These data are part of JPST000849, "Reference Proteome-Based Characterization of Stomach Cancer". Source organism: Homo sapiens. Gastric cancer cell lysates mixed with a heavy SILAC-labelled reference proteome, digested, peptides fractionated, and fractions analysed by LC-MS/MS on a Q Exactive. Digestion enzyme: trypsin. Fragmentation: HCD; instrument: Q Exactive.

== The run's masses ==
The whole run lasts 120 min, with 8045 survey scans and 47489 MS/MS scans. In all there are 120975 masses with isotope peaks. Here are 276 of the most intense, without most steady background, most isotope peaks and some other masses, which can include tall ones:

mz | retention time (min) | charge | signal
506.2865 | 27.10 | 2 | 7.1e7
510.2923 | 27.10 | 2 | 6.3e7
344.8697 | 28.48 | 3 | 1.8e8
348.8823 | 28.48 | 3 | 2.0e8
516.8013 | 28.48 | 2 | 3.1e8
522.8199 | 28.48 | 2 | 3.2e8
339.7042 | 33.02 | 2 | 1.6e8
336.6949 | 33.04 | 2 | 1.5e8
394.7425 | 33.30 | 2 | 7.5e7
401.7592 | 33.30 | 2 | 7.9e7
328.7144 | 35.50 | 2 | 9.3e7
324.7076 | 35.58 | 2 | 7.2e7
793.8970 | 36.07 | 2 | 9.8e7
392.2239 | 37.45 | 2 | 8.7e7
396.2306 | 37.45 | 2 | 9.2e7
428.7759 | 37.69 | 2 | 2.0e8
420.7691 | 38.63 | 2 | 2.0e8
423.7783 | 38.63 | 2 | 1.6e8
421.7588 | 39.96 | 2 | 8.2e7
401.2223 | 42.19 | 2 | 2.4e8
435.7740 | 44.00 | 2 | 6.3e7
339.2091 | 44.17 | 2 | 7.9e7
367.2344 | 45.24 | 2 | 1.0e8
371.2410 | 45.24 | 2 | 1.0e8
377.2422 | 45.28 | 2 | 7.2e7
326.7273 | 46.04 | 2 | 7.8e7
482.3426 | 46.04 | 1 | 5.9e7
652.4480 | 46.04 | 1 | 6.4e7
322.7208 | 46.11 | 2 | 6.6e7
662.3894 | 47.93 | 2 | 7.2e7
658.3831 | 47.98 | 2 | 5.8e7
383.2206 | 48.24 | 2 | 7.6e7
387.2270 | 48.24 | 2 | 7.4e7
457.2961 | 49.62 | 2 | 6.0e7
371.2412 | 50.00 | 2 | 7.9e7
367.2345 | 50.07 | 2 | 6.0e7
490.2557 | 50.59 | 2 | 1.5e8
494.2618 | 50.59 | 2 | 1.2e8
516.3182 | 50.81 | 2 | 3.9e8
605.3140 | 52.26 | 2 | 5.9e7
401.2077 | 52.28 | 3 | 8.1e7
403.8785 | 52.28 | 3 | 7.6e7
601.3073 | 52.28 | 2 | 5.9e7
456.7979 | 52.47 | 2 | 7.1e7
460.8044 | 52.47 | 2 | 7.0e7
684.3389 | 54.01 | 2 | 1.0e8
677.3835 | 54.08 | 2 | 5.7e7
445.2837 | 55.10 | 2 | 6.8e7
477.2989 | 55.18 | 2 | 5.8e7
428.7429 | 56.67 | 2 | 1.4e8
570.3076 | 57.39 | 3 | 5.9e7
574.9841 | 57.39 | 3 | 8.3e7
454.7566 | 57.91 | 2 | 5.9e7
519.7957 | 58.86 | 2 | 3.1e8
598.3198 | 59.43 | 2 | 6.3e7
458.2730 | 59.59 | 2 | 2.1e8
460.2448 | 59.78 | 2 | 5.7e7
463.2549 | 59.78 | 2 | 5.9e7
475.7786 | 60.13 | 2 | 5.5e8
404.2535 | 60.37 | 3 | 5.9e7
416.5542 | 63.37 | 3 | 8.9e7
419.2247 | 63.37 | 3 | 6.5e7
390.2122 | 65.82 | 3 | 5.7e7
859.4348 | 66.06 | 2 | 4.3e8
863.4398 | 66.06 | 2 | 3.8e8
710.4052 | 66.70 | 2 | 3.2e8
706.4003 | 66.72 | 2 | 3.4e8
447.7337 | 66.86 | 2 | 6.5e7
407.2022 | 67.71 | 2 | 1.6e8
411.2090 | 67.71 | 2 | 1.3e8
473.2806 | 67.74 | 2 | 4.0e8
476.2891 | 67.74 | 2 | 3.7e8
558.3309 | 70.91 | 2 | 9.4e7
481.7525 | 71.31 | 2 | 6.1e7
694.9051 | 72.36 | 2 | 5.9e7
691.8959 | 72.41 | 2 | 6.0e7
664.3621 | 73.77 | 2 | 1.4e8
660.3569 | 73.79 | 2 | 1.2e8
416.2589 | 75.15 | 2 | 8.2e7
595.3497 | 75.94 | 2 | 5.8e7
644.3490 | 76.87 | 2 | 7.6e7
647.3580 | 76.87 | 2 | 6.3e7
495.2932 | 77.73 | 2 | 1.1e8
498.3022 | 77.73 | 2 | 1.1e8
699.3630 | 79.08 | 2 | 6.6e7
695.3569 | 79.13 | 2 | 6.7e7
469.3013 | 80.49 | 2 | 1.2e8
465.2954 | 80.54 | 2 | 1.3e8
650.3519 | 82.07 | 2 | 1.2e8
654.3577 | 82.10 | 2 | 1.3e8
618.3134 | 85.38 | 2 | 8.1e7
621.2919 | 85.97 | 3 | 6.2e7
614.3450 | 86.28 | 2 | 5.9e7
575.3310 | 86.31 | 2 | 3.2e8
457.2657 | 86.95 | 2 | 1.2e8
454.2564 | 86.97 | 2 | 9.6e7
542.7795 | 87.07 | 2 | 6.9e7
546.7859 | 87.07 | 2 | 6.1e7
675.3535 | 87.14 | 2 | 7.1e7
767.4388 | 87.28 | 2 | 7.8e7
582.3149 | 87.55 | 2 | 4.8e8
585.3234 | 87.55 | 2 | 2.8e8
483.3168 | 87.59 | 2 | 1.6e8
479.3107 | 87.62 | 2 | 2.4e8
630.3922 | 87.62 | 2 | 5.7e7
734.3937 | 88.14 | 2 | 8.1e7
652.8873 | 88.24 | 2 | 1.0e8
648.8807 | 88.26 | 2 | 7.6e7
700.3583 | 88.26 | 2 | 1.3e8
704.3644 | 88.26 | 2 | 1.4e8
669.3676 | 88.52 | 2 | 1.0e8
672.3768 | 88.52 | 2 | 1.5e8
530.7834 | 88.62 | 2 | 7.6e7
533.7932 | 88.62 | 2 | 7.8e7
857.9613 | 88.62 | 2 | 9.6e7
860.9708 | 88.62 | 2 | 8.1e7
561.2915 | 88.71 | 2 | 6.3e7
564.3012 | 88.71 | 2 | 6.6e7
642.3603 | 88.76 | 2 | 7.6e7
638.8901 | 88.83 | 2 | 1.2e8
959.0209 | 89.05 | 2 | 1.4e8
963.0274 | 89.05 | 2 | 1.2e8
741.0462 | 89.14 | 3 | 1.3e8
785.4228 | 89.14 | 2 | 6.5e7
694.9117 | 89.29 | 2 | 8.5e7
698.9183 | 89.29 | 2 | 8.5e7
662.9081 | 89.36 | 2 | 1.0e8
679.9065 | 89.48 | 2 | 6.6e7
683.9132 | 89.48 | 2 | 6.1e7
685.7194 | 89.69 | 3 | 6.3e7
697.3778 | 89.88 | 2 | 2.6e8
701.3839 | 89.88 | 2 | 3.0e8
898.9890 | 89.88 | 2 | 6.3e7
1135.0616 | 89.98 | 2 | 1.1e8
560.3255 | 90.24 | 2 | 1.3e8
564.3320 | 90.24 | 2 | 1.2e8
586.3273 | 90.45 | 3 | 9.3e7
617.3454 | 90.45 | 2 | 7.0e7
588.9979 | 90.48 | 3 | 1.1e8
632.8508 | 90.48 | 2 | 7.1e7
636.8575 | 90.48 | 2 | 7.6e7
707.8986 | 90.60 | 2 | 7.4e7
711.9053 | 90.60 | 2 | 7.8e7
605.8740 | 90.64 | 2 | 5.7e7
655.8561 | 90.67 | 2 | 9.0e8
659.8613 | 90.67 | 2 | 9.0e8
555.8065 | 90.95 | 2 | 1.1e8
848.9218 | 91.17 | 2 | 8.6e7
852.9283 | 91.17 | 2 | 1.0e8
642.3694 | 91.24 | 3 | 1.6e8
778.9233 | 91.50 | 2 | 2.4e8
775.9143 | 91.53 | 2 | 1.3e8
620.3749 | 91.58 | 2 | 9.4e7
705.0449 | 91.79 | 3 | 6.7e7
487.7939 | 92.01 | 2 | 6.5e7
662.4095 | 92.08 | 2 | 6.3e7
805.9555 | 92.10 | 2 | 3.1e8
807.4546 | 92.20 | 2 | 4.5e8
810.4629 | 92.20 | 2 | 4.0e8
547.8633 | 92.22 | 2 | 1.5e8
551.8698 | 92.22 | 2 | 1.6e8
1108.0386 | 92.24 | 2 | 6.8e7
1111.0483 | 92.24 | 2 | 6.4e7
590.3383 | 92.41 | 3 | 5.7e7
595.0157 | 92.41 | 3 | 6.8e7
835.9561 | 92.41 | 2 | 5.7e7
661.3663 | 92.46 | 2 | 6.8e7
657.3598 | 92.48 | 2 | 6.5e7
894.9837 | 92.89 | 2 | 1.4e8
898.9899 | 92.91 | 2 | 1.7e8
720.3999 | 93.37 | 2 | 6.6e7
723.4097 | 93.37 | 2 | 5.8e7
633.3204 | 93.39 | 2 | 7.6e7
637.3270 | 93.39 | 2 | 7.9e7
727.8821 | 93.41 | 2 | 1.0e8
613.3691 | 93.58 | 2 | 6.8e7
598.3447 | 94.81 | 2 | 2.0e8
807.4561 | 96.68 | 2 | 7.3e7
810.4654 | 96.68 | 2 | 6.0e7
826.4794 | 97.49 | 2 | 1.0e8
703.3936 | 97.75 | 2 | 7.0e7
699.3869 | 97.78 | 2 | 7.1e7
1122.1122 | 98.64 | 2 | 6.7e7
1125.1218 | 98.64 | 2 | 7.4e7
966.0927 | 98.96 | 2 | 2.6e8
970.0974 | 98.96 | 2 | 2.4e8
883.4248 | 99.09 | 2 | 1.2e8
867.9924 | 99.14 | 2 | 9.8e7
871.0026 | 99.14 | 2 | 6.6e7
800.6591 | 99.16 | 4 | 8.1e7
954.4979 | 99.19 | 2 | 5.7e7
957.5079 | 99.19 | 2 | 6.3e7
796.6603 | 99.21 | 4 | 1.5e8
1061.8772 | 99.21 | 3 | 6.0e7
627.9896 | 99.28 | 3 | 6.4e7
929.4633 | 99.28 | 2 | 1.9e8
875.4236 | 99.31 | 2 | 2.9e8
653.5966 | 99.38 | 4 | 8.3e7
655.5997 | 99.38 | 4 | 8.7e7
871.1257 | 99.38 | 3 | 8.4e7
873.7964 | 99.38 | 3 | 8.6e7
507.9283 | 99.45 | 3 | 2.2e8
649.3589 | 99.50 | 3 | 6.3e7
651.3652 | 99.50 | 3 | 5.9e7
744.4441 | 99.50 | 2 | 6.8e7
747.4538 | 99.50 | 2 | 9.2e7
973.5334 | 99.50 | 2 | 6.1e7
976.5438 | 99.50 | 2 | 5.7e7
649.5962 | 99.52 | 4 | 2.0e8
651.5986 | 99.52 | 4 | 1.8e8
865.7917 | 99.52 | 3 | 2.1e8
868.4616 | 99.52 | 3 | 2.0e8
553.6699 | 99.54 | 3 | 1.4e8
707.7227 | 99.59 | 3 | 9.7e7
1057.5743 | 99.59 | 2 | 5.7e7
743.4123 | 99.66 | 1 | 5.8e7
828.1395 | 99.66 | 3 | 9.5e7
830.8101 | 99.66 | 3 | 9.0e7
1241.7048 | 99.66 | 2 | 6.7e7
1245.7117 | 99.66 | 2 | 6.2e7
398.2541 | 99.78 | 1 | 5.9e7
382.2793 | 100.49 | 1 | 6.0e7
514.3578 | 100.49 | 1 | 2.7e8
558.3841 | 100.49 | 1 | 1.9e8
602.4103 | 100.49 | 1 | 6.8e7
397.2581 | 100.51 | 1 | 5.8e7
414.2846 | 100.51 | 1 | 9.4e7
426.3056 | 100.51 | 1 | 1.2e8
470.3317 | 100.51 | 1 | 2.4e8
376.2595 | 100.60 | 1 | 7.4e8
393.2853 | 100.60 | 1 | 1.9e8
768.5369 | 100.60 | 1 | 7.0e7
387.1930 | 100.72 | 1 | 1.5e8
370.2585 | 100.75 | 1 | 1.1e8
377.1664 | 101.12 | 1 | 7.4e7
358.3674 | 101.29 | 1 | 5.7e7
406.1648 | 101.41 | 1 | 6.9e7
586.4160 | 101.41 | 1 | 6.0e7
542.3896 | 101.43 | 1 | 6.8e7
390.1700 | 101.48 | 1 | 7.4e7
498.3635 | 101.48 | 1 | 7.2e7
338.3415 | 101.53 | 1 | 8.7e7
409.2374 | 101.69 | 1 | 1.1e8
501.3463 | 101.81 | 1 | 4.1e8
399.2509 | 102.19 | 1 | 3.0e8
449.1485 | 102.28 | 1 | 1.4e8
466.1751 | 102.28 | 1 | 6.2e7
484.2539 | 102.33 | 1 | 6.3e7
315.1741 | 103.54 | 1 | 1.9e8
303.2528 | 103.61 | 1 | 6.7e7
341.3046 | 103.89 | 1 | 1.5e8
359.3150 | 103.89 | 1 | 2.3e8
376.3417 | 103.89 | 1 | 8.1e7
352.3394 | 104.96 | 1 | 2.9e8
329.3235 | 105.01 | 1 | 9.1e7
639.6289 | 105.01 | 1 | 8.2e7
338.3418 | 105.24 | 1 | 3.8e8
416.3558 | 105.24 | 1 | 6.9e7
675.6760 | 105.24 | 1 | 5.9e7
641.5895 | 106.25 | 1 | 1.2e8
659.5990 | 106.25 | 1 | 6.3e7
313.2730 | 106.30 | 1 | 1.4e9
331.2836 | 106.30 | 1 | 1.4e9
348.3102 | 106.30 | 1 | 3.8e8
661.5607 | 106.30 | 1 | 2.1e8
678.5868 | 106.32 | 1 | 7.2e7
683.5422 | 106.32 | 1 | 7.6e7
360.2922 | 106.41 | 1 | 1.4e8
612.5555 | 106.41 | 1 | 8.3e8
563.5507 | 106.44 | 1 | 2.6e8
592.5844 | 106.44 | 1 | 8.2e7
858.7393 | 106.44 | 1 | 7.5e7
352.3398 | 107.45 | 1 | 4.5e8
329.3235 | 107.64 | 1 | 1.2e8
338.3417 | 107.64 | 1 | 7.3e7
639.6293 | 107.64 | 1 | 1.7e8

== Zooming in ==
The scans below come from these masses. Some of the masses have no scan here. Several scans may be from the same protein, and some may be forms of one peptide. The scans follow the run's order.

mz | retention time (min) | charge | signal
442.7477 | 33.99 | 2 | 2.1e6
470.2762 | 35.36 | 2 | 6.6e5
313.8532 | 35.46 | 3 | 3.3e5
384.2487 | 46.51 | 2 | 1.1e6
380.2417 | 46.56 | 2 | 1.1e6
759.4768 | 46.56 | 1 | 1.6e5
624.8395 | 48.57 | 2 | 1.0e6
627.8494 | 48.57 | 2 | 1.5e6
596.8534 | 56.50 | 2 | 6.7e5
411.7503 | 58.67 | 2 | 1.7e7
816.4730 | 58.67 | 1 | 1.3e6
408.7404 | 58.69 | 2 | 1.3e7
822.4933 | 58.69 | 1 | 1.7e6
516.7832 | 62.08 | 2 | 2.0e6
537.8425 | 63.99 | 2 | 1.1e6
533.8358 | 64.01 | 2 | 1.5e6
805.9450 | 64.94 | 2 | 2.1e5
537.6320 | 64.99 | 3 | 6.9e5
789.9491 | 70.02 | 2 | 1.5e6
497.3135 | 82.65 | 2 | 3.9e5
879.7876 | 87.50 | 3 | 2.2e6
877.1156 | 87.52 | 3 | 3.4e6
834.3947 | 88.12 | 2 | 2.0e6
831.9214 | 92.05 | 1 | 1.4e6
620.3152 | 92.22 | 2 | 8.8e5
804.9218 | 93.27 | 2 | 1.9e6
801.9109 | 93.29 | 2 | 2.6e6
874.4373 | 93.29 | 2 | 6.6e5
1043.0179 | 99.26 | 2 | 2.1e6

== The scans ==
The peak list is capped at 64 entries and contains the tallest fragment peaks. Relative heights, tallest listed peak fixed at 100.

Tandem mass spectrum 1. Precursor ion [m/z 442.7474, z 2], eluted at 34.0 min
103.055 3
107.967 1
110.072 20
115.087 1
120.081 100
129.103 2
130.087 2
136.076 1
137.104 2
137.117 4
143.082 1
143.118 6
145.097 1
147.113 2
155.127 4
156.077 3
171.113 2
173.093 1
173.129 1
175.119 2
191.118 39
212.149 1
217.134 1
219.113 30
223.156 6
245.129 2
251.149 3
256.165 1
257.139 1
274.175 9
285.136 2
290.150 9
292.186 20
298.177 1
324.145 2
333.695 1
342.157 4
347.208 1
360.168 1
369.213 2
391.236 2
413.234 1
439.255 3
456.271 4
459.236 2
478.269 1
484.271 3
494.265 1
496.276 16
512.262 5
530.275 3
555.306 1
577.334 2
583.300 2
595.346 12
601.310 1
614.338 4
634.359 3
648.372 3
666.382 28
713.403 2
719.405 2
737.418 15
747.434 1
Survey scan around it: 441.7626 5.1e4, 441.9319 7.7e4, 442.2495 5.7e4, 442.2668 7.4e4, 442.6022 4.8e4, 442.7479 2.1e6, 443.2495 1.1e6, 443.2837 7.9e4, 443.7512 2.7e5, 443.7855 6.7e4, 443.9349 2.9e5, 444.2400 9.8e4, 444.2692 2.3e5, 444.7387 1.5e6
Annotated peaks:
mz,ion
120.081,Imm-F
191.118,a2
219.113,b2
666.382,y6
292.186,y2
110.072,Imm-H
496.276,y4
737.418,y7
595.346,y5
274.175,y2-H2O
290.150,b3
143.118,AV-CO internal
342.157,GFH internal
137.117,y1-H2O
155.127,y1
439.255,y3
285.136,FH internal
171.113,AV internal
369.213,y7^2
115.087,AA-CO internal
143.082,AA internal
478.269,y4-H2O
298.177,y5^2
257.139,FH-CO internal
333.695,y6^2
Match: FAAVGFHK[Label:13C(6)15N(2)] - confident, 99%
Protein: Estradiol 17-beta-dehydrogenase 11 (HSD17B11, Q8NBQ5)

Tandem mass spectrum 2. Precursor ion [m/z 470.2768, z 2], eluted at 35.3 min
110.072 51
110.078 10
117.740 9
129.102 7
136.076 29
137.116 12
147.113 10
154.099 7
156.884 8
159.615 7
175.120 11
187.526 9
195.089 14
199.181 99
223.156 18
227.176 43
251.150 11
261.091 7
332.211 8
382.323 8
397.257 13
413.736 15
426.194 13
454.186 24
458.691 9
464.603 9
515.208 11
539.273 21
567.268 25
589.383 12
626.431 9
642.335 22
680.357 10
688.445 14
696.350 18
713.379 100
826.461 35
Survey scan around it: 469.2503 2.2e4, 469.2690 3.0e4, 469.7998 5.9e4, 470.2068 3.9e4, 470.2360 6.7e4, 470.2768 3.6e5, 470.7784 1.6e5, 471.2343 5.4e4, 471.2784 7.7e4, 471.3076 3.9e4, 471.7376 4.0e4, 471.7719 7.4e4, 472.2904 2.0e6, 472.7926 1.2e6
Annotated peaks:
mz,ion
713.379,y6
199.181,a2
110.072,Imm-H
227.176,b2
826.461,y7
454.186,AMNH internal
642.335,y5
696.350,y6-NH3
223.156,HL-CO internal
413.736,y7^2
397.257,y3
251.150,HL internal
680.357,b6
147.113,y1
129.102,y1-H2O
Match: ILAMNHLK - confident, 99%
Protein: HEAT repeat-containing protein 1 (HEATR1, Q9H583)

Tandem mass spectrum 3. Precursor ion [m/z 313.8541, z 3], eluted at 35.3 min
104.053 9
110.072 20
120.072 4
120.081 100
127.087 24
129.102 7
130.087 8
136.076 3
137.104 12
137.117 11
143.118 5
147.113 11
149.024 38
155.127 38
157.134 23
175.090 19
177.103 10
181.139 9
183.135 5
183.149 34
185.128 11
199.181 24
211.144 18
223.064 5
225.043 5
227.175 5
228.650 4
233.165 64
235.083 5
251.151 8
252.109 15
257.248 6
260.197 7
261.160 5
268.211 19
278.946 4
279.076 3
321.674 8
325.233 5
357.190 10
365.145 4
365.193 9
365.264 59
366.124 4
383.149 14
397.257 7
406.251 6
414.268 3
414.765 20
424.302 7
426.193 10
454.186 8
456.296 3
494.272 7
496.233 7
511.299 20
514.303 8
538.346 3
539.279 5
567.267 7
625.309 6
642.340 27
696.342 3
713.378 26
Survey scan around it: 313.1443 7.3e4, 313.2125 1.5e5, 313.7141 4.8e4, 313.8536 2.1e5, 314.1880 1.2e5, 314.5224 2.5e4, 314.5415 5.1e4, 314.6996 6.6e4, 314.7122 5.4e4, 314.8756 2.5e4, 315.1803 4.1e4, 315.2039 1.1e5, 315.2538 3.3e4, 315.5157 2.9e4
Same neutral mass as scan 2, at another charge and at about the same time. Shared peaks include that scan's b2, y1, y3, y5 and y6.
Annotated peaks:
mz,ion
642.340,y5
713.378,y6
199.181,a2
511.299,y4
110.072,Imm-H
383.149,MNH internal
147.113,y1
357.190,y6^2
365.193,NHL internal
104.053,Imm-M
130.087,y1-NH3
321.674,y5^2
454.186,AMNH internal
397.257,y3
494.272,y4-NH3
260.197,y2
129.102,y1-H2O
496.233,MNHL internal
625.309,y5-NH3
227.175,b2
Match: ILAMNHLK - confident, 99%
Protein: HEAT repeat-containing protein 1 (HEATR1, Q9H583)

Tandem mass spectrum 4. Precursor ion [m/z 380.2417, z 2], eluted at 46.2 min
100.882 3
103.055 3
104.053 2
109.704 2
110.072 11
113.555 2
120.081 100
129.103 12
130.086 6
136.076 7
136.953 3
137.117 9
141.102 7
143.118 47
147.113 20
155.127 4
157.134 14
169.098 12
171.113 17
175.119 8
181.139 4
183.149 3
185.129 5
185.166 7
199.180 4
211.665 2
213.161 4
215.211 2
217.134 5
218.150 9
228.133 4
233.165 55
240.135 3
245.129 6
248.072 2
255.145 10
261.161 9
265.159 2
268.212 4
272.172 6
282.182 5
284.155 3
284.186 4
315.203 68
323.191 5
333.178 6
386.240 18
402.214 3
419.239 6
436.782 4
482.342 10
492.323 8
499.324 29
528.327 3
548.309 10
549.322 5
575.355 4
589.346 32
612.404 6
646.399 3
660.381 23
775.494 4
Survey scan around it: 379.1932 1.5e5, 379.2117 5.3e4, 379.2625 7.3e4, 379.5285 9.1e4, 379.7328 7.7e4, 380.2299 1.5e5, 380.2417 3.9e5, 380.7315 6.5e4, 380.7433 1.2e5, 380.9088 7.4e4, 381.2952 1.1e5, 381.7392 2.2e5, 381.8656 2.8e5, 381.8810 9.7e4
Annotated peaks:
mz,ion
120.081,Imm-F
315.203,y3
233.165,a2
499.324,y5
147.113,y1
386.240,y4
157.134,LA-CO internal
169.098,AP internal
129.103,y1-H2O
261.161,b2
218.150,y2
141.102,AP-CO internal
130.086,y1-NH3
612.404,y6
185.129,LA internal
282.182,LAP internal
240.135,APA internal
Match: FILAPAK - confident, 99%
Protein: Prolyl 4-hydroxylase subunit alpha-1 (P4HA1, P13674)

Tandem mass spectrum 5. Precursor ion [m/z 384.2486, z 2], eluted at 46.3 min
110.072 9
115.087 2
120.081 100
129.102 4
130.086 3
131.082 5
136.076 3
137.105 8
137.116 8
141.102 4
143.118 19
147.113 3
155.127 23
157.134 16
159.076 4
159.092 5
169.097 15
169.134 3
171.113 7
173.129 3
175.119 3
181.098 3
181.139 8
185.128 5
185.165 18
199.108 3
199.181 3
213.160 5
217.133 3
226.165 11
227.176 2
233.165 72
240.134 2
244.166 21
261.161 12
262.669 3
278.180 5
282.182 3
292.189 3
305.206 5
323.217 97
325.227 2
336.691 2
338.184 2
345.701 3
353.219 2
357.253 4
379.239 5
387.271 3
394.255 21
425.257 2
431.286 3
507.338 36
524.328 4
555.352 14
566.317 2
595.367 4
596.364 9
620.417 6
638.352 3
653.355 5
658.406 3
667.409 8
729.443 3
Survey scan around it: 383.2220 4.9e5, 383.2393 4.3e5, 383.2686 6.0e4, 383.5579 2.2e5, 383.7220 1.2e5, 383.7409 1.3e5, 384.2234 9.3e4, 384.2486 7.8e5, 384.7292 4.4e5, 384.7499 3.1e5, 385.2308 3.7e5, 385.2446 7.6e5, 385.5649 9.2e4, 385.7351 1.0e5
Against scan 4, this peptide measures about 8.01 Da heavier. Recurring here: scan 4's b2. Moved by the same mass: scan 4's y1 to 155.127, y2 to 226.165, y3 to 323.217, y4 to 394.255, y5 to 507.338.
Annotated peaks:
mz,ion
120.081,Imm-F
323.217,y3
233.165,a2
507.338,y5
155.127,y1
394.255,y4
157.134,LA-CO internal
169.097,AP internal
261.161,b2
226.165,y2
137.116,y1-H2O
620.417,y6
305.206,y3-H2O
185.128,LA internal
595.367,b6-H2O
141.102,AP-CO internal
524.328,b5-H2O
282.182,LAP internal
199.181,IL-CO internal
240.134,APA internal
353.219,LAPA internal
227.176,IL internal
Match: FILAPAK[Label:13C(6)15N(2)] - confident, 99%
Protein: Prolyl 4-hydroxylase subunit alpha-1 (P4HA1, P13674)

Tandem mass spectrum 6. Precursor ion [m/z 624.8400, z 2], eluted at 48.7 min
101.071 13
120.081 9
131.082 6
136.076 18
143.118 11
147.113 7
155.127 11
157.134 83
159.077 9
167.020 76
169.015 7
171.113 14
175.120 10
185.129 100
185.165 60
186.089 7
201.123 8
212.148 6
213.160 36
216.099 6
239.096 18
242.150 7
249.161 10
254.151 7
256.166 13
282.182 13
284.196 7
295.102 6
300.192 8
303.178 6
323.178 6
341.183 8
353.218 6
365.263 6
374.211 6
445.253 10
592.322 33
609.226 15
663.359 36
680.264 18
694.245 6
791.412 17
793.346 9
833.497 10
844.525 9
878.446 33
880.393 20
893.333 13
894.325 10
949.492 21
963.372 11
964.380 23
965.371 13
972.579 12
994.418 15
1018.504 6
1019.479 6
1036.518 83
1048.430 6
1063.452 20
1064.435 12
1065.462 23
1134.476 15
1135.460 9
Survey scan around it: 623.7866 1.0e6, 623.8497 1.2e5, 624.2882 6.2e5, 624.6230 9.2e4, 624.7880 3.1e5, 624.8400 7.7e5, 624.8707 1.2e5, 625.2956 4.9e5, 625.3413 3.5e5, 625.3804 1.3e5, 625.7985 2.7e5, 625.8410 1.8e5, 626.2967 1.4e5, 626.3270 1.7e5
Annotated peaks:
mz,ion
1036.518,y10
185.165,a2
663.359,y6
213.160,b2
592.322,y5
878.446,y8
949.492,y9
791.412,y7
282.182,b3-H2O
101.071,Imm-Q
175.120,y1
445.253,y4
120.081,Imm-F
300.192,b3
353.218,b4-H2O
374.211,y3
1018.504,y10-H2O
303.178,y2
Match: VLSASQAFAAQR - confident, 99%
Protein: 1-acyl-sn-glycerol-3-phosphate acyltransferase epsilon (AGPAT5, Q9NUQ2)

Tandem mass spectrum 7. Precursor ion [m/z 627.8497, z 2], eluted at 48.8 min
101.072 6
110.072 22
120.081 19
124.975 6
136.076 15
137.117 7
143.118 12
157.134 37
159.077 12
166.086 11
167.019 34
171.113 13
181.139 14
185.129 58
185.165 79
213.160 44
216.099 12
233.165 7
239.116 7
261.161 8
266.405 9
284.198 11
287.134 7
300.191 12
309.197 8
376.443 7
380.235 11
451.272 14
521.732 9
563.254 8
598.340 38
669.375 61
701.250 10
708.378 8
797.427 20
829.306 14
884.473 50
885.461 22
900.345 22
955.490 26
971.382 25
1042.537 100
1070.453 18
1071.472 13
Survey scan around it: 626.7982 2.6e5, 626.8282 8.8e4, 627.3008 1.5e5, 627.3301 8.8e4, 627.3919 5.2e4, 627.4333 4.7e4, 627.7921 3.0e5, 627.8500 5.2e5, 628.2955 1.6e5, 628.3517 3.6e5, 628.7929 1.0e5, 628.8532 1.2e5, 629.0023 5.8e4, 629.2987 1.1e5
Relative to scan 6, this peptide measures about 6.02 Da heavier. Shared peaks include scan 6's b2 and b3. Moved by the same mass: scan 6's y1 to 181.139, y2 to 309.197, y3 to 380.235, y4 to 451.272, y5 to 598.340.
Annotated peaks:
mz,ion
1042.537,y10
185.165,a2
669.375,y6
884.473,y8
213.160,b2
598.340,y5
955.490,y9
797.427,y7
120.081,Imm-F
451.272,y4
181.139,y1
300.191,b3
216.099,SQ internal
159.077,SA internal
380.235,y3
309.197,y2
287.134,ASQ internal
101.072,Imm-Q
Match: VLSASQAFAAQR[Label:13C(6)] - confident, 99%
Protein: 1-acyl-sn-glycerol-3-phosphate acyltransferase epsilon (AGPAT5, Q9NUQ2)

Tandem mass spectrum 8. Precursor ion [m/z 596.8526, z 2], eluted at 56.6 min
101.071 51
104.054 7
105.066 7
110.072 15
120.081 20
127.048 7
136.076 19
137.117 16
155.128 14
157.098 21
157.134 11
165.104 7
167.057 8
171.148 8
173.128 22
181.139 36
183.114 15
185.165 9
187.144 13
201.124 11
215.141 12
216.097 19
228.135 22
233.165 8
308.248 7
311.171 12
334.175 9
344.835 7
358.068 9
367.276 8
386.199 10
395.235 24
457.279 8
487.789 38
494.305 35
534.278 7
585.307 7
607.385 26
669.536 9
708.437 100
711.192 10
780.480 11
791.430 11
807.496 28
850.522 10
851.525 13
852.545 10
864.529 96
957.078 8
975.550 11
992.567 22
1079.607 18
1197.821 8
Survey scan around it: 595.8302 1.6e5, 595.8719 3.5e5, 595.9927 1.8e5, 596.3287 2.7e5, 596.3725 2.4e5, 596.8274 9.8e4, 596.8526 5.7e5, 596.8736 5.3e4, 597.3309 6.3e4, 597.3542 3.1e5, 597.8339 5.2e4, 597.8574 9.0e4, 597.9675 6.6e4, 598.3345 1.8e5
Annotated peaks:
mz,ion
708.437,y6
864.529,y8
101.071,Imm-Q
487.789,y9-H2O^2
181.139,y1
494.305,y4
807.496,y7
607.385,y5
395.235,y3
173.128,a2
992.567,y9
157.098,GV internal
216.097,SQ internal
1079.607,y10
183.114,b2-H2O
187.144,TL-CO internal
215.141,TL internal
311.171,b3-H2O
975.550,y9-NH3
201.124,b2
386.199,b4
Match: LSQGVTLVVDR[Label:13C(6)] - confident, 99%
Protein: Thymidylate kinase (DTYMK, P23919)

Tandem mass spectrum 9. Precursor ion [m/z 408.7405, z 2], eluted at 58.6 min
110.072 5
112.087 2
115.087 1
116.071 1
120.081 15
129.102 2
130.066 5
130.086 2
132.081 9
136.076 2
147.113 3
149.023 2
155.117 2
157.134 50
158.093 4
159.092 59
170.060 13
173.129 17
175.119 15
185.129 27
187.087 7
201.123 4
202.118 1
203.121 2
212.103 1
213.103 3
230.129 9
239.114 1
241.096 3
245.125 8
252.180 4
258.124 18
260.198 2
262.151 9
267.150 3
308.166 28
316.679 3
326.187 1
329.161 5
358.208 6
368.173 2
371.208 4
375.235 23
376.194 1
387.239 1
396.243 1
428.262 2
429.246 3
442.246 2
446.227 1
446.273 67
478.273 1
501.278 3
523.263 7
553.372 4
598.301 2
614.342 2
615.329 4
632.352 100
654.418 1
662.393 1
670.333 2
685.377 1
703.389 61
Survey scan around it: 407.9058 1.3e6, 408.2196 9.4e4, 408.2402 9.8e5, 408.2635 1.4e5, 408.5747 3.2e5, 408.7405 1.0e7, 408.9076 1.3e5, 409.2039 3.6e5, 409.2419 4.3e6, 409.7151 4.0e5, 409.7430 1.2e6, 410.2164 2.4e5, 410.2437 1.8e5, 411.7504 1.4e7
Annotated peaks:
mz,ion
632.352,y5
446.273,y4
703.389,y6
159.092,Imm-W
157.134,a2
308.166,y5-NH3^2
185.129,b2
375.235,y3
258.124,AW internal
173.129,LS-CO internal
175.119,y1
262.151,y2
230.129,AW-CO internal
245.125,y2-NH3
358.208,y3-NH3
329.161,AWA internal
158.093,y1-NH3
371.208,b3
615.329,y5-NH3
201.123,LS internal
429.246,y4-NH3
316.679,y5^2
614.342,y5-H2O
442.246,b4
428.262,y4-H2O
112.087,Imm-R-NH3
685.377,y6-H2O
Match: IAWALSR - confident, 99%
Protein: Lactoylglutathione lyase (GLO1, Q04760)

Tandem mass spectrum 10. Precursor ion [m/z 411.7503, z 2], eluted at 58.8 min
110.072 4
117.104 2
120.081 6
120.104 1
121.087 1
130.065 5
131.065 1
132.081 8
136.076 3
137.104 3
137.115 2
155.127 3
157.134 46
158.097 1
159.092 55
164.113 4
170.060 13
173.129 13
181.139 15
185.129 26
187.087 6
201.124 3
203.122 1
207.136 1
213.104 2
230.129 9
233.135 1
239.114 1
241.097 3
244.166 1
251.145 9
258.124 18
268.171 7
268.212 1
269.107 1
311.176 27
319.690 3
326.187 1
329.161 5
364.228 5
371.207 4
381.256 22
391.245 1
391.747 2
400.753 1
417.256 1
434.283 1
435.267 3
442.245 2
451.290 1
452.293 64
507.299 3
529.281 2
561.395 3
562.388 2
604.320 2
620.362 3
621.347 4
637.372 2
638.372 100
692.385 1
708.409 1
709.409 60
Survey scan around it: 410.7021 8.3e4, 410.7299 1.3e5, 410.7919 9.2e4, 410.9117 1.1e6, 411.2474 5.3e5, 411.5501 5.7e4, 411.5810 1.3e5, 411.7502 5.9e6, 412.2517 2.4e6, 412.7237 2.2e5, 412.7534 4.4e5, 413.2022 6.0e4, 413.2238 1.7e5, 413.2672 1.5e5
Relative to scan 9, the neutral mass is about 6.02 Da heavier. Shared peaks include scan 9's b2, b3 and b4. Shifted by that mass: that scan's y1 to 181.139, y2 to 268.171, y3 to 381.256, y4 to 452.293, y5 to 638.372.
Annotated peaks:
mz,ion
638.372,y5
452.293,y4
709.409,y6
159.092,Imm-W
157.134,a2
311.176,y5-NH3^2
185.129,b2
381.256,y3
258.124,AW internal
181.139,y1
173.129,LS-CO internal
251.145,y2-NH3
230.129,AW-CO internal
268.171,y2
329.161,AWA internal
364.228,y3-NH3
164.113,y1-NH3
371.207,b3
621.347,y5-NH3
201.124,LS internal
319.690,y5^2
620.362,y5-H2O
435.267,y4-NH3
442.245,b4
434.283,y4-H2O
692.385,y6-NH3
Match: IAWALSR[Label:13C(6)] - confident, 99%
Protein: Lactoylglutathione lyase (GLO1, Q04760)

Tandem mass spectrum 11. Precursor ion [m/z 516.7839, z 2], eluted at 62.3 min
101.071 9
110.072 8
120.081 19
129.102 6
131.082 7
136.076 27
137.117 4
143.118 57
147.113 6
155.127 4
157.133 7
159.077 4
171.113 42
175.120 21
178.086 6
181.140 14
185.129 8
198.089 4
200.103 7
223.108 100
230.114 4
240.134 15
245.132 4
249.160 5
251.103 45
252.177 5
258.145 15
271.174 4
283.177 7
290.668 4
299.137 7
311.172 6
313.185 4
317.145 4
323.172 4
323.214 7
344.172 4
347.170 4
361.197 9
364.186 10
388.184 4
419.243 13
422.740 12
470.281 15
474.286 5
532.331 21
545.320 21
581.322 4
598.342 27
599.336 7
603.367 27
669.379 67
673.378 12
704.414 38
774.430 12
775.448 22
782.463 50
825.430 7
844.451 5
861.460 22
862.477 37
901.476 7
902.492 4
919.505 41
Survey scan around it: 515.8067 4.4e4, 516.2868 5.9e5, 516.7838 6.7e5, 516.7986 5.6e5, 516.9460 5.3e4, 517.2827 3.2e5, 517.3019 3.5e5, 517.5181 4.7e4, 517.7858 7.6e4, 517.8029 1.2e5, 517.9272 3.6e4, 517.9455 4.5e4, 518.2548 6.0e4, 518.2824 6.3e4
Annotated peaks:
mz,ion
223.108,a2
669.379,y6
782.463,y7
251.103,b2
136.076,Imm-Y
598.342,y5
120.081,Imm-F
470.281,y4
181.140,y1
364.186,b3
101.071,Imm-Q
323.214,y3
252.177,y2
347.170,AQF internal
313.185,LAQ internal
Match: SYLAQFAAR[Label:13C(6)] - confident, 99%
Protein: Eukaryotic translation initiation factor 4 gamma 2 (EIF4G2, P78344)

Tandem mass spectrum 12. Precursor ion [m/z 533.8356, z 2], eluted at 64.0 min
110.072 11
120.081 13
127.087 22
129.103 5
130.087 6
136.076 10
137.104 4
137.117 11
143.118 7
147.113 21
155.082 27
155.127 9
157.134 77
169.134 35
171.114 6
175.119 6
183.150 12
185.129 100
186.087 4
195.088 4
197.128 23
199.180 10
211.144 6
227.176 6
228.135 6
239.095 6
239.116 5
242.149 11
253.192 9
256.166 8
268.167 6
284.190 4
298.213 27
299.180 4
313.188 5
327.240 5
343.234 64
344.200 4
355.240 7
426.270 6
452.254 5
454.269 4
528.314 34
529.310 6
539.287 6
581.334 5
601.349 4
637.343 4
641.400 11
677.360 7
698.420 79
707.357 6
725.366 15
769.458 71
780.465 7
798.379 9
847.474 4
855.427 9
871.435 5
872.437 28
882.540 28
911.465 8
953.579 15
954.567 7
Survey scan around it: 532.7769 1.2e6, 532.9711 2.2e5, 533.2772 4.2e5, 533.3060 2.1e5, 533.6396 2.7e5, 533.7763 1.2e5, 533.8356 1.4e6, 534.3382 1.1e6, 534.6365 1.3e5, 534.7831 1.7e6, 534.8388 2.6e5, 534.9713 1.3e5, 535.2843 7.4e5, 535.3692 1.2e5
Annotated peaks:
mz,ion
185.129,b2
698.420,y7
157.134,a2
769.458,y8
343.234,y3
169.134,PV-CO internal
528.314,y5
882.540,y9
298.213,b3
197.128,PV internal
147.113,y1
953.579,y10
641.400,y6
242.149,LAG internal
256.166,ALA internal
143.118,GI-CO internal
171.114,GI internal
228.135,GIG internal
426.270,b5
130.087,y1-NH3
129.103,y1-H2O
313.188,ALAG internal
454.269,y4-NH3
186.087,GQ internal
Match: LALAGIGQPVK - confident, 99%
Protein: Targeting protein for Xklp2 (TPX2, Q9ULW0)

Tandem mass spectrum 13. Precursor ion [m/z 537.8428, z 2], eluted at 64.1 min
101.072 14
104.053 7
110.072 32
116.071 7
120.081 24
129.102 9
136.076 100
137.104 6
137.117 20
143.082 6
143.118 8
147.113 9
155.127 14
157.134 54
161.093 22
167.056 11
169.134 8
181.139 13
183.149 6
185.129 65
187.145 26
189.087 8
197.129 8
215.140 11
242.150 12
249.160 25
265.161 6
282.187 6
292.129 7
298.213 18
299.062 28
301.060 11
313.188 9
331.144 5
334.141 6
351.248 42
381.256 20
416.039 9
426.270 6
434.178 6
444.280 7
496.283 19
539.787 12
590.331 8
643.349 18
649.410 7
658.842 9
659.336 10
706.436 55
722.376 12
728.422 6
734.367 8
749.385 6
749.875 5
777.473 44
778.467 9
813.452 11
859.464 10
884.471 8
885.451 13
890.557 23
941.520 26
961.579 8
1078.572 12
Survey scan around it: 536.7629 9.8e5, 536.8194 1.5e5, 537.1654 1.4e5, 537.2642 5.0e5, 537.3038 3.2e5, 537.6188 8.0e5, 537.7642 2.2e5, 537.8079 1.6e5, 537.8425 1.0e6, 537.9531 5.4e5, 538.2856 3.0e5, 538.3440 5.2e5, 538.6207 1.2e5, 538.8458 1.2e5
Against scan 12, this peptide measures about 8.01 Da heavier. Recurring here: that scan's b2, b3 and b5. Shifted by that mass: scan 12's y1 to 155.127, y3 to 351.248, y6 to 649.410, y7 to 706.436, y8 to 777.473.
Annotated peaks:
mz,ion
185.129,b2
706.436,y7
157.134,a2
777.473,y8
351.248,y3
890.557,y9
137.117,y1-H2O
298.213,b3
155.127,y1
101.072,Imm-Q
242.150,LAG internal
313.188,ALAG internal
649.410,y6
426.270,b5
Match: LALAGIGQPVK[Label:13C(6)15N(2)] - confident, 99%
Protein: Targeting protein for Xklp2 (TPX2, Q9ULW0)

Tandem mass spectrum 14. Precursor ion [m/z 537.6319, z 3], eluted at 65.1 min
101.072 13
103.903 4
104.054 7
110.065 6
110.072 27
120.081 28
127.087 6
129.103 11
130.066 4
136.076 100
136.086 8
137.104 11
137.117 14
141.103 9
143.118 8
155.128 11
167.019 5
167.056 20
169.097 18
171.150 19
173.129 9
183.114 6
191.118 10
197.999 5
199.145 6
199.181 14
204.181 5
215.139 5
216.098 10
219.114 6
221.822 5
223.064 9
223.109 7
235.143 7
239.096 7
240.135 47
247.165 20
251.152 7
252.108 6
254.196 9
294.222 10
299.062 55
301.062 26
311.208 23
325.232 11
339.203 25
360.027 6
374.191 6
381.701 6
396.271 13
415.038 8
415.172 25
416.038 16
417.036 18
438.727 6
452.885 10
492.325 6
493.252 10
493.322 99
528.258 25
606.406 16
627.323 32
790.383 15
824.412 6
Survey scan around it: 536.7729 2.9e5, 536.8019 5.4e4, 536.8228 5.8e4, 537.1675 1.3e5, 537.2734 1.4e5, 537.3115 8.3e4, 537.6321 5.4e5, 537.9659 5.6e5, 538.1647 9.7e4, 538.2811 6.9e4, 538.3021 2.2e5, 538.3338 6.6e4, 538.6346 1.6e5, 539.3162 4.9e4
Annotated peaks:
mz,ion
136.076,Imm-Y
493.322,y5
240.135,PAA internal
627.323,b5
110.072,Imm-H
415.172,b3
528.258,b4
339.203,QIP internal
247.165,y5^2
169.097,PA internal
606.406,y6
790.383,b6
137.117,y1-H2O
101.072,Imm-Q
396.271,y4
155.128,y1
325.232,y3
216.098,SQ internal
254.196,y2
141.103,PA-CO internal
251.152,HL internal
252.108,NH internal
Match: YNHLVYSQIPAAVK[Label:13C(6)15N(2)] - confident, 99%
Protein: E3 ubiquitin-protein ligase UBR5 (UBR5, O95071)

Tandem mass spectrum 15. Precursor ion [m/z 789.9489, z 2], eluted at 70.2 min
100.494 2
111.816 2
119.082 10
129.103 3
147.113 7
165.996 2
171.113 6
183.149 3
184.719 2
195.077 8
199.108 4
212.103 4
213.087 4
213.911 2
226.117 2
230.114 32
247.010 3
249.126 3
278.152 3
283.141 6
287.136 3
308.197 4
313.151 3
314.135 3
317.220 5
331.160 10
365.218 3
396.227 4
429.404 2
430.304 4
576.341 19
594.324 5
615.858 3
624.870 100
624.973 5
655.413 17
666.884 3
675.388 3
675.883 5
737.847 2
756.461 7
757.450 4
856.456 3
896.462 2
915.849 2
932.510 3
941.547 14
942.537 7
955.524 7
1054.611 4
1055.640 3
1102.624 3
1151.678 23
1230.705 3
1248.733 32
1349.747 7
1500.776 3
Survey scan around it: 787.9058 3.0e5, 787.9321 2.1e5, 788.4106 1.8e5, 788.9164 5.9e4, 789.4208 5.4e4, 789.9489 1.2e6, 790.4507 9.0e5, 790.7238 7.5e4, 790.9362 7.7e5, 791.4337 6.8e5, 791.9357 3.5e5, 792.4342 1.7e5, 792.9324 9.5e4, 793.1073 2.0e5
Annotated peaks:
mz,ion
624.870,y12^2
230.114,b2
1248.733,y12
1151.678,y11
576.341,y11^2
655.413,y6
941.547,y9
331.160,b3
147.113,y1
756.461,y7
171.113,LG internal
594.324,PPLGQT internal
317.220,y3
212.103,b2-H2O
213.087,b2-NH3
199.108,TP internal
308.197,PPL internal
1054.611,y10
396.227,PLGQ internal
430.304,y4
129.103,y1-H2O
666.884,y13-NH3^2
615.858,y12-H2O^2
1230.705,y12-H2O
675.388,y13^2
287.136,GQT internal
313.151,b3-H2O
314.135,b3-NH3
365.218,PPLG internal
226.117,PQ internal
Match: TQTPPLGQTPQLGLK - confident, 99%
Protein: Eukaryotic translation initiation factor 4 gamma 2 (EIF4G2, P78344)

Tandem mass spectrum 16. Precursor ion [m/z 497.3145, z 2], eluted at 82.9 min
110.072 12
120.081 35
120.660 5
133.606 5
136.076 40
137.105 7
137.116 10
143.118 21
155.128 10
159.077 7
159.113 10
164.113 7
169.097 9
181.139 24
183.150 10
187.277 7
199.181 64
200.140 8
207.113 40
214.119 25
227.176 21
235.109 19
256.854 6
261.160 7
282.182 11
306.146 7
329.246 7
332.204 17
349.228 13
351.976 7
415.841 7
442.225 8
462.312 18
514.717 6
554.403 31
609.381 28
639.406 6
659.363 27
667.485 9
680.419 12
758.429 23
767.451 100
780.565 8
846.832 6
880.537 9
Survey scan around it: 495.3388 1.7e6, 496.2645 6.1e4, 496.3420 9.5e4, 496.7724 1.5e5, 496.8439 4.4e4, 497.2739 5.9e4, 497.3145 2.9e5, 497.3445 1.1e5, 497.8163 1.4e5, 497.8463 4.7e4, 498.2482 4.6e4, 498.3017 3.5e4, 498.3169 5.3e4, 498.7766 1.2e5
Annotated peaks:
mz,ion
767.451,y7
199.181,a2
120.081,Imm-F
609.381,y5
181.139,y1
227.176,b2
462.312,y4
332.204,y3-NH3
349.228,y3
680.419,y6
282.182,LPA internal
880.537,y8
169.097,PA internal
159.077,SA internal
164.113,y1-NH3
306.146,SAF internal
261.160,FL internal
Match: LLSAFLPAR[Label:13C(6)] - confident, 99%
Protein: 1-acyl-sn-glycerol-3-phosphate acyltransferase epsilon (AGPAT5, Q9NUQ2)

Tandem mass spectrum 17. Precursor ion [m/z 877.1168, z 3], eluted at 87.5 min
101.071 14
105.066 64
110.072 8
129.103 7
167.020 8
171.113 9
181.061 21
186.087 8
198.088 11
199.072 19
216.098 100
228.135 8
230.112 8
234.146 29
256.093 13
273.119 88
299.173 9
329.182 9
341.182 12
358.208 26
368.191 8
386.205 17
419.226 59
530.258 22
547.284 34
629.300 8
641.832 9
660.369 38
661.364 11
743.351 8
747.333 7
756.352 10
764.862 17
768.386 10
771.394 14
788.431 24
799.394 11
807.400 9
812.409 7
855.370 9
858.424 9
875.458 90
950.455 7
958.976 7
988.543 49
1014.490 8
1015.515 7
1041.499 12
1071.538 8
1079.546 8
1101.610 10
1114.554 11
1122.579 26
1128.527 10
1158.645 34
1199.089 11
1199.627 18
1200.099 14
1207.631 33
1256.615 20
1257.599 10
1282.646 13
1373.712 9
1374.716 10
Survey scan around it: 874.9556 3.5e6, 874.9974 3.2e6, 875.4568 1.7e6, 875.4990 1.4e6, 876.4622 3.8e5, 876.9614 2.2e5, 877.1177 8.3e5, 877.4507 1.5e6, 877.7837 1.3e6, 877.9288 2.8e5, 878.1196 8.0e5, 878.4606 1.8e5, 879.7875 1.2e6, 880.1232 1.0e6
Annotated peaks:
mz,ion
216.098,b2
875.458,y8
273.119,b3
419.226,y4
988.543,y9
660.369,y6
547.284,y5
1158.645,y11
1207.631,y22^2
234.146,y2
1122.579,y20^2
358.208,a4
788.431,y7
530.258,y5-NH3
1256.615,b11
199.072,b2-NH3
764.862,b14^2
386.205,b4
101.071,Imm-Q
771.394,y7-NH3
256.093,b3-NH3
198.088,b2-H2O
1199.089,y22-NH3^2
1101.610,y10
756.352,b14-NH3^2
1128.527,b10
299.173,QGL internal
858.424,y8-NH3
329.182,LSQ internal
171.113,GL internal
186.087,QG internal
110.072,Imm-H
1014.490,b9
368.191,b4-H2O
129.103,y1-H2O
812.409,b15-H2O^2
Match: SQGLSQLYHNQSQGLLSQLQGQSK - confident, 99%
Protein: Eukaryotic translation initiation factor 4 gamma 2 (EIF4G2, P78344)

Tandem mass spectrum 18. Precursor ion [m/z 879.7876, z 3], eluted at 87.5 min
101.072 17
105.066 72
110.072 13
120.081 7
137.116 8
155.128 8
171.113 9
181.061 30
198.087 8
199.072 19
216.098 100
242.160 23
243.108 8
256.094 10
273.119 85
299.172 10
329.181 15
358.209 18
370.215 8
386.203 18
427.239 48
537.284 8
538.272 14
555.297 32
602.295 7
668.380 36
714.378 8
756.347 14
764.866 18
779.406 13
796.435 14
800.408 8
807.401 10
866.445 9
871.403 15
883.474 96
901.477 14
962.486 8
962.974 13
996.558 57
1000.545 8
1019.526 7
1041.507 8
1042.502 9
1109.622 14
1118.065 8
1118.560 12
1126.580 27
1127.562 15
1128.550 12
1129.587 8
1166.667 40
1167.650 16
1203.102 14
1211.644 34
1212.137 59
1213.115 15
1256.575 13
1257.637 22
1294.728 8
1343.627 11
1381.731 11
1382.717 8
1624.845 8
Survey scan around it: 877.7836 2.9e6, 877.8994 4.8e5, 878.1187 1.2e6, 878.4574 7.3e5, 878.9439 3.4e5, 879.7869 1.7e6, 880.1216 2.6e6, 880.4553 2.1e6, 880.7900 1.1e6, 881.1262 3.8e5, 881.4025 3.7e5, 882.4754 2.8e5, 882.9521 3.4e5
Against scan 17, the neutral mass is about 8.01 Da heavier. The peaks in common include scan 17's b2, b3, b4, b10 and b14^2. Shifted by that mass: that scan's y2 to 242.160, y4 to 427.239, y5 to 555.297, y6 to 668.380, y7 to 796.435.
Annotated peaks:
mz,ion
216.098,b2
883.474,y8
273.119,b3
1212.137,y22^2 M+1
996.558,y9
427.239,y4
1166.667,y11
668.380,y6
1211.644,y22^2
555.297,y5
1126.580,y20^2
242.160,y2
199.072,b2-NH3
764.866,b14^2
358.209,a4
386.203,b4
101.072,Imm-Q
329.181,LSQ internal
538.272,y5-NH3
1109.622,y10
756.347,b14-NH3^2
1203.102,y22-NH3^2
796.435,y7
110.072,Imm-H
779.406,y7-NH3
1118.560,y20-NH3^2 M+1
1128.550,b10
1343.627,b12
1381.731,y13
256.094,b3-NH3
299.172,QGL internal
171.113,GL internal
866.445,y8-NH3
198.087,b2-H2O
962.486,y17^2
714.378,b7
1294.728,y12
243.108,NQ internal
137.116,y1-H2O
155.128,y1
370.215,y3
537.284,y5-H2O
1118.065,y20-NH3^2
Match: SQGLSQLYHNQSQGLLSQLQGQSK[Label:13C(6)15N(2)] - confident, 99%
Protein: Eukaryotic translation initiation factor 4 gamma 2 (EIF4G2, P78344)

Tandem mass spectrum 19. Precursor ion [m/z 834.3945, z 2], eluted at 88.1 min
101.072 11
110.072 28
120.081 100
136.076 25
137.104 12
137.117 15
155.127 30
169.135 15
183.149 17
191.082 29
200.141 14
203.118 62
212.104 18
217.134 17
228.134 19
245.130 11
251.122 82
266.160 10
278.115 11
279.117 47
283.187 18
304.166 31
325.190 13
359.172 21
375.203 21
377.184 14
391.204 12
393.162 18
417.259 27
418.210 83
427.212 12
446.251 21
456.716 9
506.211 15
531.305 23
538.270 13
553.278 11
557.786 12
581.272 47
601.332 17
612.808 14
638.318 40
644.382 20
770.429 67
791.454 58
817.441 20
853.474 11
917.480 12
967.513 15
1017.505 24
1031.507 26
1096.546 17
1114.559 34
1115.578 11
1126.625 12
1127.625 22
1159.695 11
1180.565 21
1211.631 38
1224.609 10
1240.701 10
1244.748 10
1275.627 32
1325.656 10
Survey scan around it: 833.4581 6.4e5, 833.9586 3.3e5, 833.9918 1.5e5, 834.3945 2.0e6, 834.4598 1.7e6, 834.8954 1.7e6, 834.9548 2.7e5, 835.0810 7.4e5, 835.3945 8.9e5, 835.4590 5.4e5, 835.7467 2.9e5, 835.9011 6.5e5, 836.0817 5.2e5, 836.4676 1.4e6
Annotated peaks:
mz,ion
120.081,Imm-F
251.122,a2
770.429,y6
581.272,y9-NH3^2
279.117,b2
638.318,y10^2
1211.631,y10-CH4SO
1275.627,y10
155.127,y1
1031.507,y8
136.076,Imm-Y
359.172,NPF internal
446.251,y3
283.187,y2
393.162,b3
137.117,y1-H2O
506.211,PFNM[Oxidation] internal
967.513,y8-CH4SO
325.190,PNL internal
853.474,y7-CH4SO
101.072,Imm-Q
266.160,y2-NH3
Match: FMNPFNM[Oxidation]PNLYQK[Label:13C(6)15N(2)] - confident, 99%
Protein: Stress-induced-phosphoprotein 1 (STIP1, P31948)

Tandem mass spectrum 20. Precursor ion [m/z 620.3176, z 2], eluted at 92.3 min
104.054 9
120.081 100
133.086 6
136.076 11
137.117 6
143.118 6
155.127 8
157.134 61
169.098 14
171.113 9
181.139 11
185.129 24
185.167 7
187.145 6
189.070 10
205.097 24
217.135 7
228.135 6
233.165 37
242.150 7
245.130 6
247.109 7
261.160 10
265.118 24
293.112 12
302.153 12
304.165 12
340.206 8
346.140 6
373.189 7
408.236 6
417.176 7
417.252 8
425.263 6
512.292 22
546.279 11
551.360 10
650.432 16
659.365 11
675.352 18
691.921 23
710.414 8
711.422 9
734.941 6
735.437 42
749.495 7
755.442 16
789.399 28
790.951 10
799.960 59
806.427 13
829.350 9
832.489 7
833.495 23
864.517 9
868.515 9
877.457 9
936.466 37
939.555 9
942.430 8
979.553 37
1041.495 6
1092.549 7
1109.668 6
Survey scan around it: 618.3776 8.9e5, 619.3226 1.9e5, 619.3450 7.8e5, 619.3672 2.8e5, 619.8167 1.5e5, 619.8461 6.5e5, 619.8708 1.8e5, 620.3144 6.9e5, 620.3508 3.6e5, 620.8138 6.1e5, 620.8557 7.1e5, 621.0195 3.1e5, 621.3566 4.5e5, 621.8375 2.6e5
Annotated peaks:
mz,ion
120.081,Imm-F
936.466,y7
789.399,y6
205.097,b2
512.292,y4
675.352,y5
304.165,b3
181.139,y1
136.076,Imm-Y
1092.549,y9
408.236,y3-NH3
425.263,y3
Match: FGVFNYSPFR[Label:13C(6)] - confident, 99%
Protein: MYND-type zinc finger-containing chromatin reader ZMYND8 (ZMYND8, Q9ULU4)

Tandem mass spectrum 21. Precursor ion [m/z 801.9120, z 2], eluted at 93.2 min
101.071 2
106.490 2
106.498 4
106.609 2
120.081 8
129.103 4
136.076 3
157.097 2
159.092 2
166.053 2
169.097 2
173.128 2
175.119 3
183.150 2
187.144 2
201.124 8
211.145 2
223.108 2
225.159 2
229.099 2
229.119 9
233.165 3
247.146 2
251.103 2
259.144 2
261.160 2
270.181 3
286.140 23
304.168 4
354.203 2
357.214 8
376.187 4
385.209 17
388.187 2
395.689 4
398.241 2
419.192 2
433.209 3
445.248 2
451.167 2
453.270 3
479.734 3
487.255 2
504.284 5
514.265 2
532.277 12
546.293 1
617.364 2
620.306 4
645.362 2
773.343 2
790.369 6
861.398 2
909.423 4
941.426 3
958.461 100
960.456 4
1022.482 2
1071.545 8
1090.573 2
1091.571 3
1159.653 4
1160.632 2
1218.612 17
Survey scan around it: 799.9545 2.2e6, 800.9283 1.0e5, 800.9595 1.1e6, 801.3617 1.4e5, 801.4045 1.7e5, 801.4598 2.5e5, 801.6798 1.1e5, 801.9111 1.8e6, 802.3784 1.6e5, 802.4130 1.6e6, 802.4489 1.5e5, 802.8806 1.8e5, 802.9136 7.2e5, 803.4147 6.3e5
Annotated peaks:
mz,ion
958.461,y9
286.140,b3
1218.612,y11
385.209,b4
532.277,b5
229.119,b2
1071.545,y10
120.081,Imm-F
357.214,a4
201.124,a2
790.369,y7
504.284,a5
395.689,y7^2
304.168,GVF internal
129.103,GV-CO internal
233.165,FI-CO internal
175.119,y1
941.426,y9-NH3
479.734,y9^2
270.181,LGV internal
773.343,y7-NH3
169.097,PA internal
645.362,b6
101.071,Imm-Q
617.364,a6
157.097,GV internal
211.145,IP internal
247.146,VF internal
183.150,IP-CO internal
514.265,b5-H2O
229.099,PM internal
261.160,FI internal
Match: DLGVFIPAPMAQGMR - confident, 99%
Protein: Eukaryotic translation initiation factor 4 gamma 2 (EIF4G2, P78344)

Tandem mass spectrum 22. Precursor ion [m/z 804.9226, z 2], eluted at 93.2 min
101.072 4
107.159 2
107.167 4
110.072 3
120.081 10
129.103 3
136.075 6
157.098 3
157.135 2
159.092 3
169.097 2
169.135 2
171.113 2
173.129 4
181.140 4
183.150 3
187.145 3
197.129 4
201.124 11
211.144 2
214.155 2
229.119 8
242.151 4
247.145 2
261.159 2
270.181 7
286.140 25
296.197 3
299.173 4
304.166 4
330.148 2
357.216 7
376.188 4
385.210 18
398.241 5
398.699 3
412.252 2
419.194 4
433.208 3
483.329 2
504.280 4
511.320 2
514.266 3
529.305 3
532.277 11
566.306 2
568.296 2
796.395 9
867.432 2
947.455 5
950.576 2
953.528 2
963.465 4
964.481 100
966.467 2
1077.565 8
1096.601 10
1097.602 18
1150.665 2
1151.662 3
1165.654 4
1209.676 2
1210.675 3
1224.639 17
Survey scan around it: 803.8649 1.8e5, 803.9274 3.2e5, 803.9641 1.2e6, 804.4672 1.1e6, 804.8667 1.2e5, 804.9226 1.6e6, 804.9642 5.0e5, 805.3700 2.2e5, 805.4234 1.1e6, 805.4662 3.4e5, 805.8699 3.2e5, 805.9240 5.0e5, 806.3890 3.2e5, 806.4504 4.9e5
Relative to scan 21, this peptide measures about 6.02 Da heavier. Recurring here: that scan's b2, b3, b4 and b5. Moved by the same mass, divided by the ion's charge: that scan's y1 to 181.140, y7 to 796.395, y7^2 to 398.699, y9 to 964.481, y10 to 1077.565.
Annotated peaks:
mz,ion
964.481,y9
286.140,b3
385.210,b4
1224.639,y11
201.124,a2
532.277,b5
120.081,Imm-F
796.395,y7
1077.565,y10
229.119,b2
357.216,a4
270.181,LGV internal
947.455,y9-NH3
304.166,GVF internal
101.072,Imm-Q
504.280,a5
181.140,y1
398.699,y7^2
157.098,GV internal
129.103,GV-CO internal
183.150,IP-CO internal
514.266,b5-H2O
261.159,FI internal
867.432,y8
211.144,IP internal
568.296,y5
169.097,PA internal
247.145,VF internal
171.113,LG internal
Match: DLGVFIPAPMAQGMR[Label:13C(6)] - confident, 99%
Protein: Eukaryotic translation initiation factor 4 gamma 2 (EIF4G2, P78344)

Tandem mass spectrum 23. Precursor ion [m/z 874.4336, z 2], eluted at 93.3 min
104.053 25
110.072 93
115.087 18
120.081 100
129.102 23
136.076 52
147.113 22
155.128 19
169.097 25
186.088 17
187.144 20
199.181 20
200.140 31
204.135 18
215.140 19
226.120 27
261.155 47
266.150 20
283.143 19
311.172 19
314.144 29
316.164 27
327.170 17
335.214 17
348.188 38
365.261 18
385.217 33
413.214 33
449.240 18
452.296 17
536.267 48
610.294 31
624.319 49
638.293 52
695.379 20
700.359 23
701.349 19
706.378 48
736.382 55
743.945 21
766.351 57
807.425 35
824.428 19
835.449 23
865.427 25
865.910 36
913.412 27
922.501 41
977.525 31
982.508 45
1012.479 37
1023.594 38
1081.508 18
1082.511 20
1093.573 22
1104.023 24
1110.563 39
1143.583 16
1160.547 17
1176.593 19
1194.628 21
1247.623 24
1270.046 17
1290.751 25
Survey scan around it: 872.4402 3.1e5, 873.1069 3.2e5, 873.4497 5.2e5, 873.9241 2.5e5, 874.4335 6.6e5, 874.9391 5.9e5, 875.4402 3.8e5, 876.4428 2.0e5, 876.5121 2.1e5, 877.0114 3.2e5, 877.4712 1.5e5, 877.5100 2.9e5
Annotated peaks:
mz,ion
120.081,Imm-F
110.072,Imm-H
766.351,b6
736.382,y8
638.293,b5
624.319,y12^2
536.267,y6
261.155,y3
982.508,y10
1110.563,y11
348.188,y4
1012.479,b8
865.910,prec-NH3^2
610.294,a5
913.412,b7
865.427,prec-H2O^2
1247.623,y12
129.102,y1-H2O
835.449,y9
147.113,y1
1093.573,y11-NH3
1082.511,b9-NH3
204.135,y2
449.240,y5
1081.508,b9-H2O
Match: [Gln->pyro-Glu]-QELFHQFVSLSTSGGK - confident, 99%
Protein: HEAT repeat-containing protein 1 (HEATR1, Q9H583)

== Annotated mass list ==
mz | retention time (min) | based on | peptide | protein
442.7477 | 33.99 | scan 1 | FAAVGFHK[Label:13C(6)15N(2)] | HSD17B11
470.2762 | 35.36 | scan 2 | ILAMNHLK | HEATR1
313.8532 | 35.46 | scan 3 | ILAMNHLK | HEATR1
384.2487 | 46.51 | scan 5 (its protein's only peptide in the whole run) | FILAPAK[Label:13C(6)15N(2)] | P4HA1 (rests on one peptide)
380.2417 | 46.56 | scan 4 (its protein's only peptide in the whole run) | FILAPAK | P4HA1 (rests on one peptide)
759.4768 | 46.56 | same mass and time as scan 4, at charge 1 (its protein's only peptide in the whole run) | FILAPAK | P4HA1 (rests on one peptide)
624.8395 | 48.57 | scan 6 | VLSASQAFAAQR | AGPAT5
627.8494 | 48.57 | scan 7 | VLSASQAFAAQR[Label:13C(6)] | AGPAT5
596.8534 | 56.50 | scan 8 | LSQGVTLVVDR[Label:13C(6)] | DTYMK
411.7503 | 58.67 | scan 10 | IAWALSR[Label:13C(6)] | GLO1
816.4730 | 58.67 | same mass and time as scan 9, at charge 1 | IAWALSR | GLO1
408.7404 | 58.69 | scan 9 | IAWALSR | GLO1
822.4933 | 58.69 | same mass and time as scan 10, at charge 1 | IAWALSR[Label:13C(6)] | GLO1
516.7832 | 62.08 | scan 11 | SYLAQFAAR[Label:13C(6)] | EIF4G2
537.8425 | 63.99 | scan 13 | LALAGIGQPVK[Label:13C(6)15N(2)] | TPX2
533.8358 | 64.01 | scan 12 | LALAGIGQPVK | TPX2
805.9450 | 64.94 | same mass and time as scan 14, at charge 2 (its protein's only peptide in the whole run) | YNHLVYSQIPAAVK[Label:13C(6)15N(2)] | UBR5 (rests on one peptide)
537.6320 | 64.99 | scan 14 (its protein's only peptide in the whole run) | YNHLVYSQIPAAVK[Label:13C(6)15N(2)] | UBR5 (rests on one peptide)
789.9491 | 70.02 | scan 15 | TQTPPLGQTPQLGLK | EIF4G2
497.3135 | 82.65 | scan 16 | LLSAFLPAR[Label:13C(6)] | AGPAT5
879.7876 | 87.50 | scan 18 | SQGLSQLYHNQSQGLLSQLQGQSK[Label:13C(6)15N(2)] | EIF4G2
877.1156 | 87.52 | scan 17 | SQGLSQLYHNQSQGLLSQLQGQSK | EIF4G2
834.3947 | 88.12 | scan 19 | FMNPFNM[Oxidation]PNLYQK[Label:13C(6)15N(2)] | STIP1
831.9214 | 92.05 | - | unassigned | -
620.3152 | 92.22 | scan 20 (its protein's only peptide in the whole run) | FGVFNYSPFR[Label:13C(6)] | ZMYND8 (rests on one peptide)
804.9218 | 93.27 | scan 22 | DLGVFIPAPMAQGMR[Label:13C(6)] | EIF4G2
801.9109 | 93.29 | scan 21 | DLGVFIPAPMAQGMR | EIF4G2
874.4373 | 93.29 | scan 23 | [Gln->pyro-Glu]-QELFHQFVSLSTSGGK | HEATR1
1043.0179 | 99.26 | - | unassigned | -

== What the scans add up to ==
- Scans 2, 3 and 23: 2 peptides of HEAT repeat-containing protein 1 (HEATR1, Q9H583). These scans cover residues 457-472 and 496-503 of its 2144 residues.
- Scans 6, 7 and 16: 2 peptides of 1-acyl-sn-glycerol-3-phosphate acyltransferase epsilon (AGPAT5, Q9NUQ2). These scans cover residues 37-45 and 184-195 of its 364 residues.
- Scans 11, 15, 17, 18, 21 and 22: 4 peptides of Eukaryotic translation initiation factor 4 gamma 2 (EIF4G2, P78344). These scans cover residues 333-347, 432-455, 506-520 and 641-649 of its 907 residues.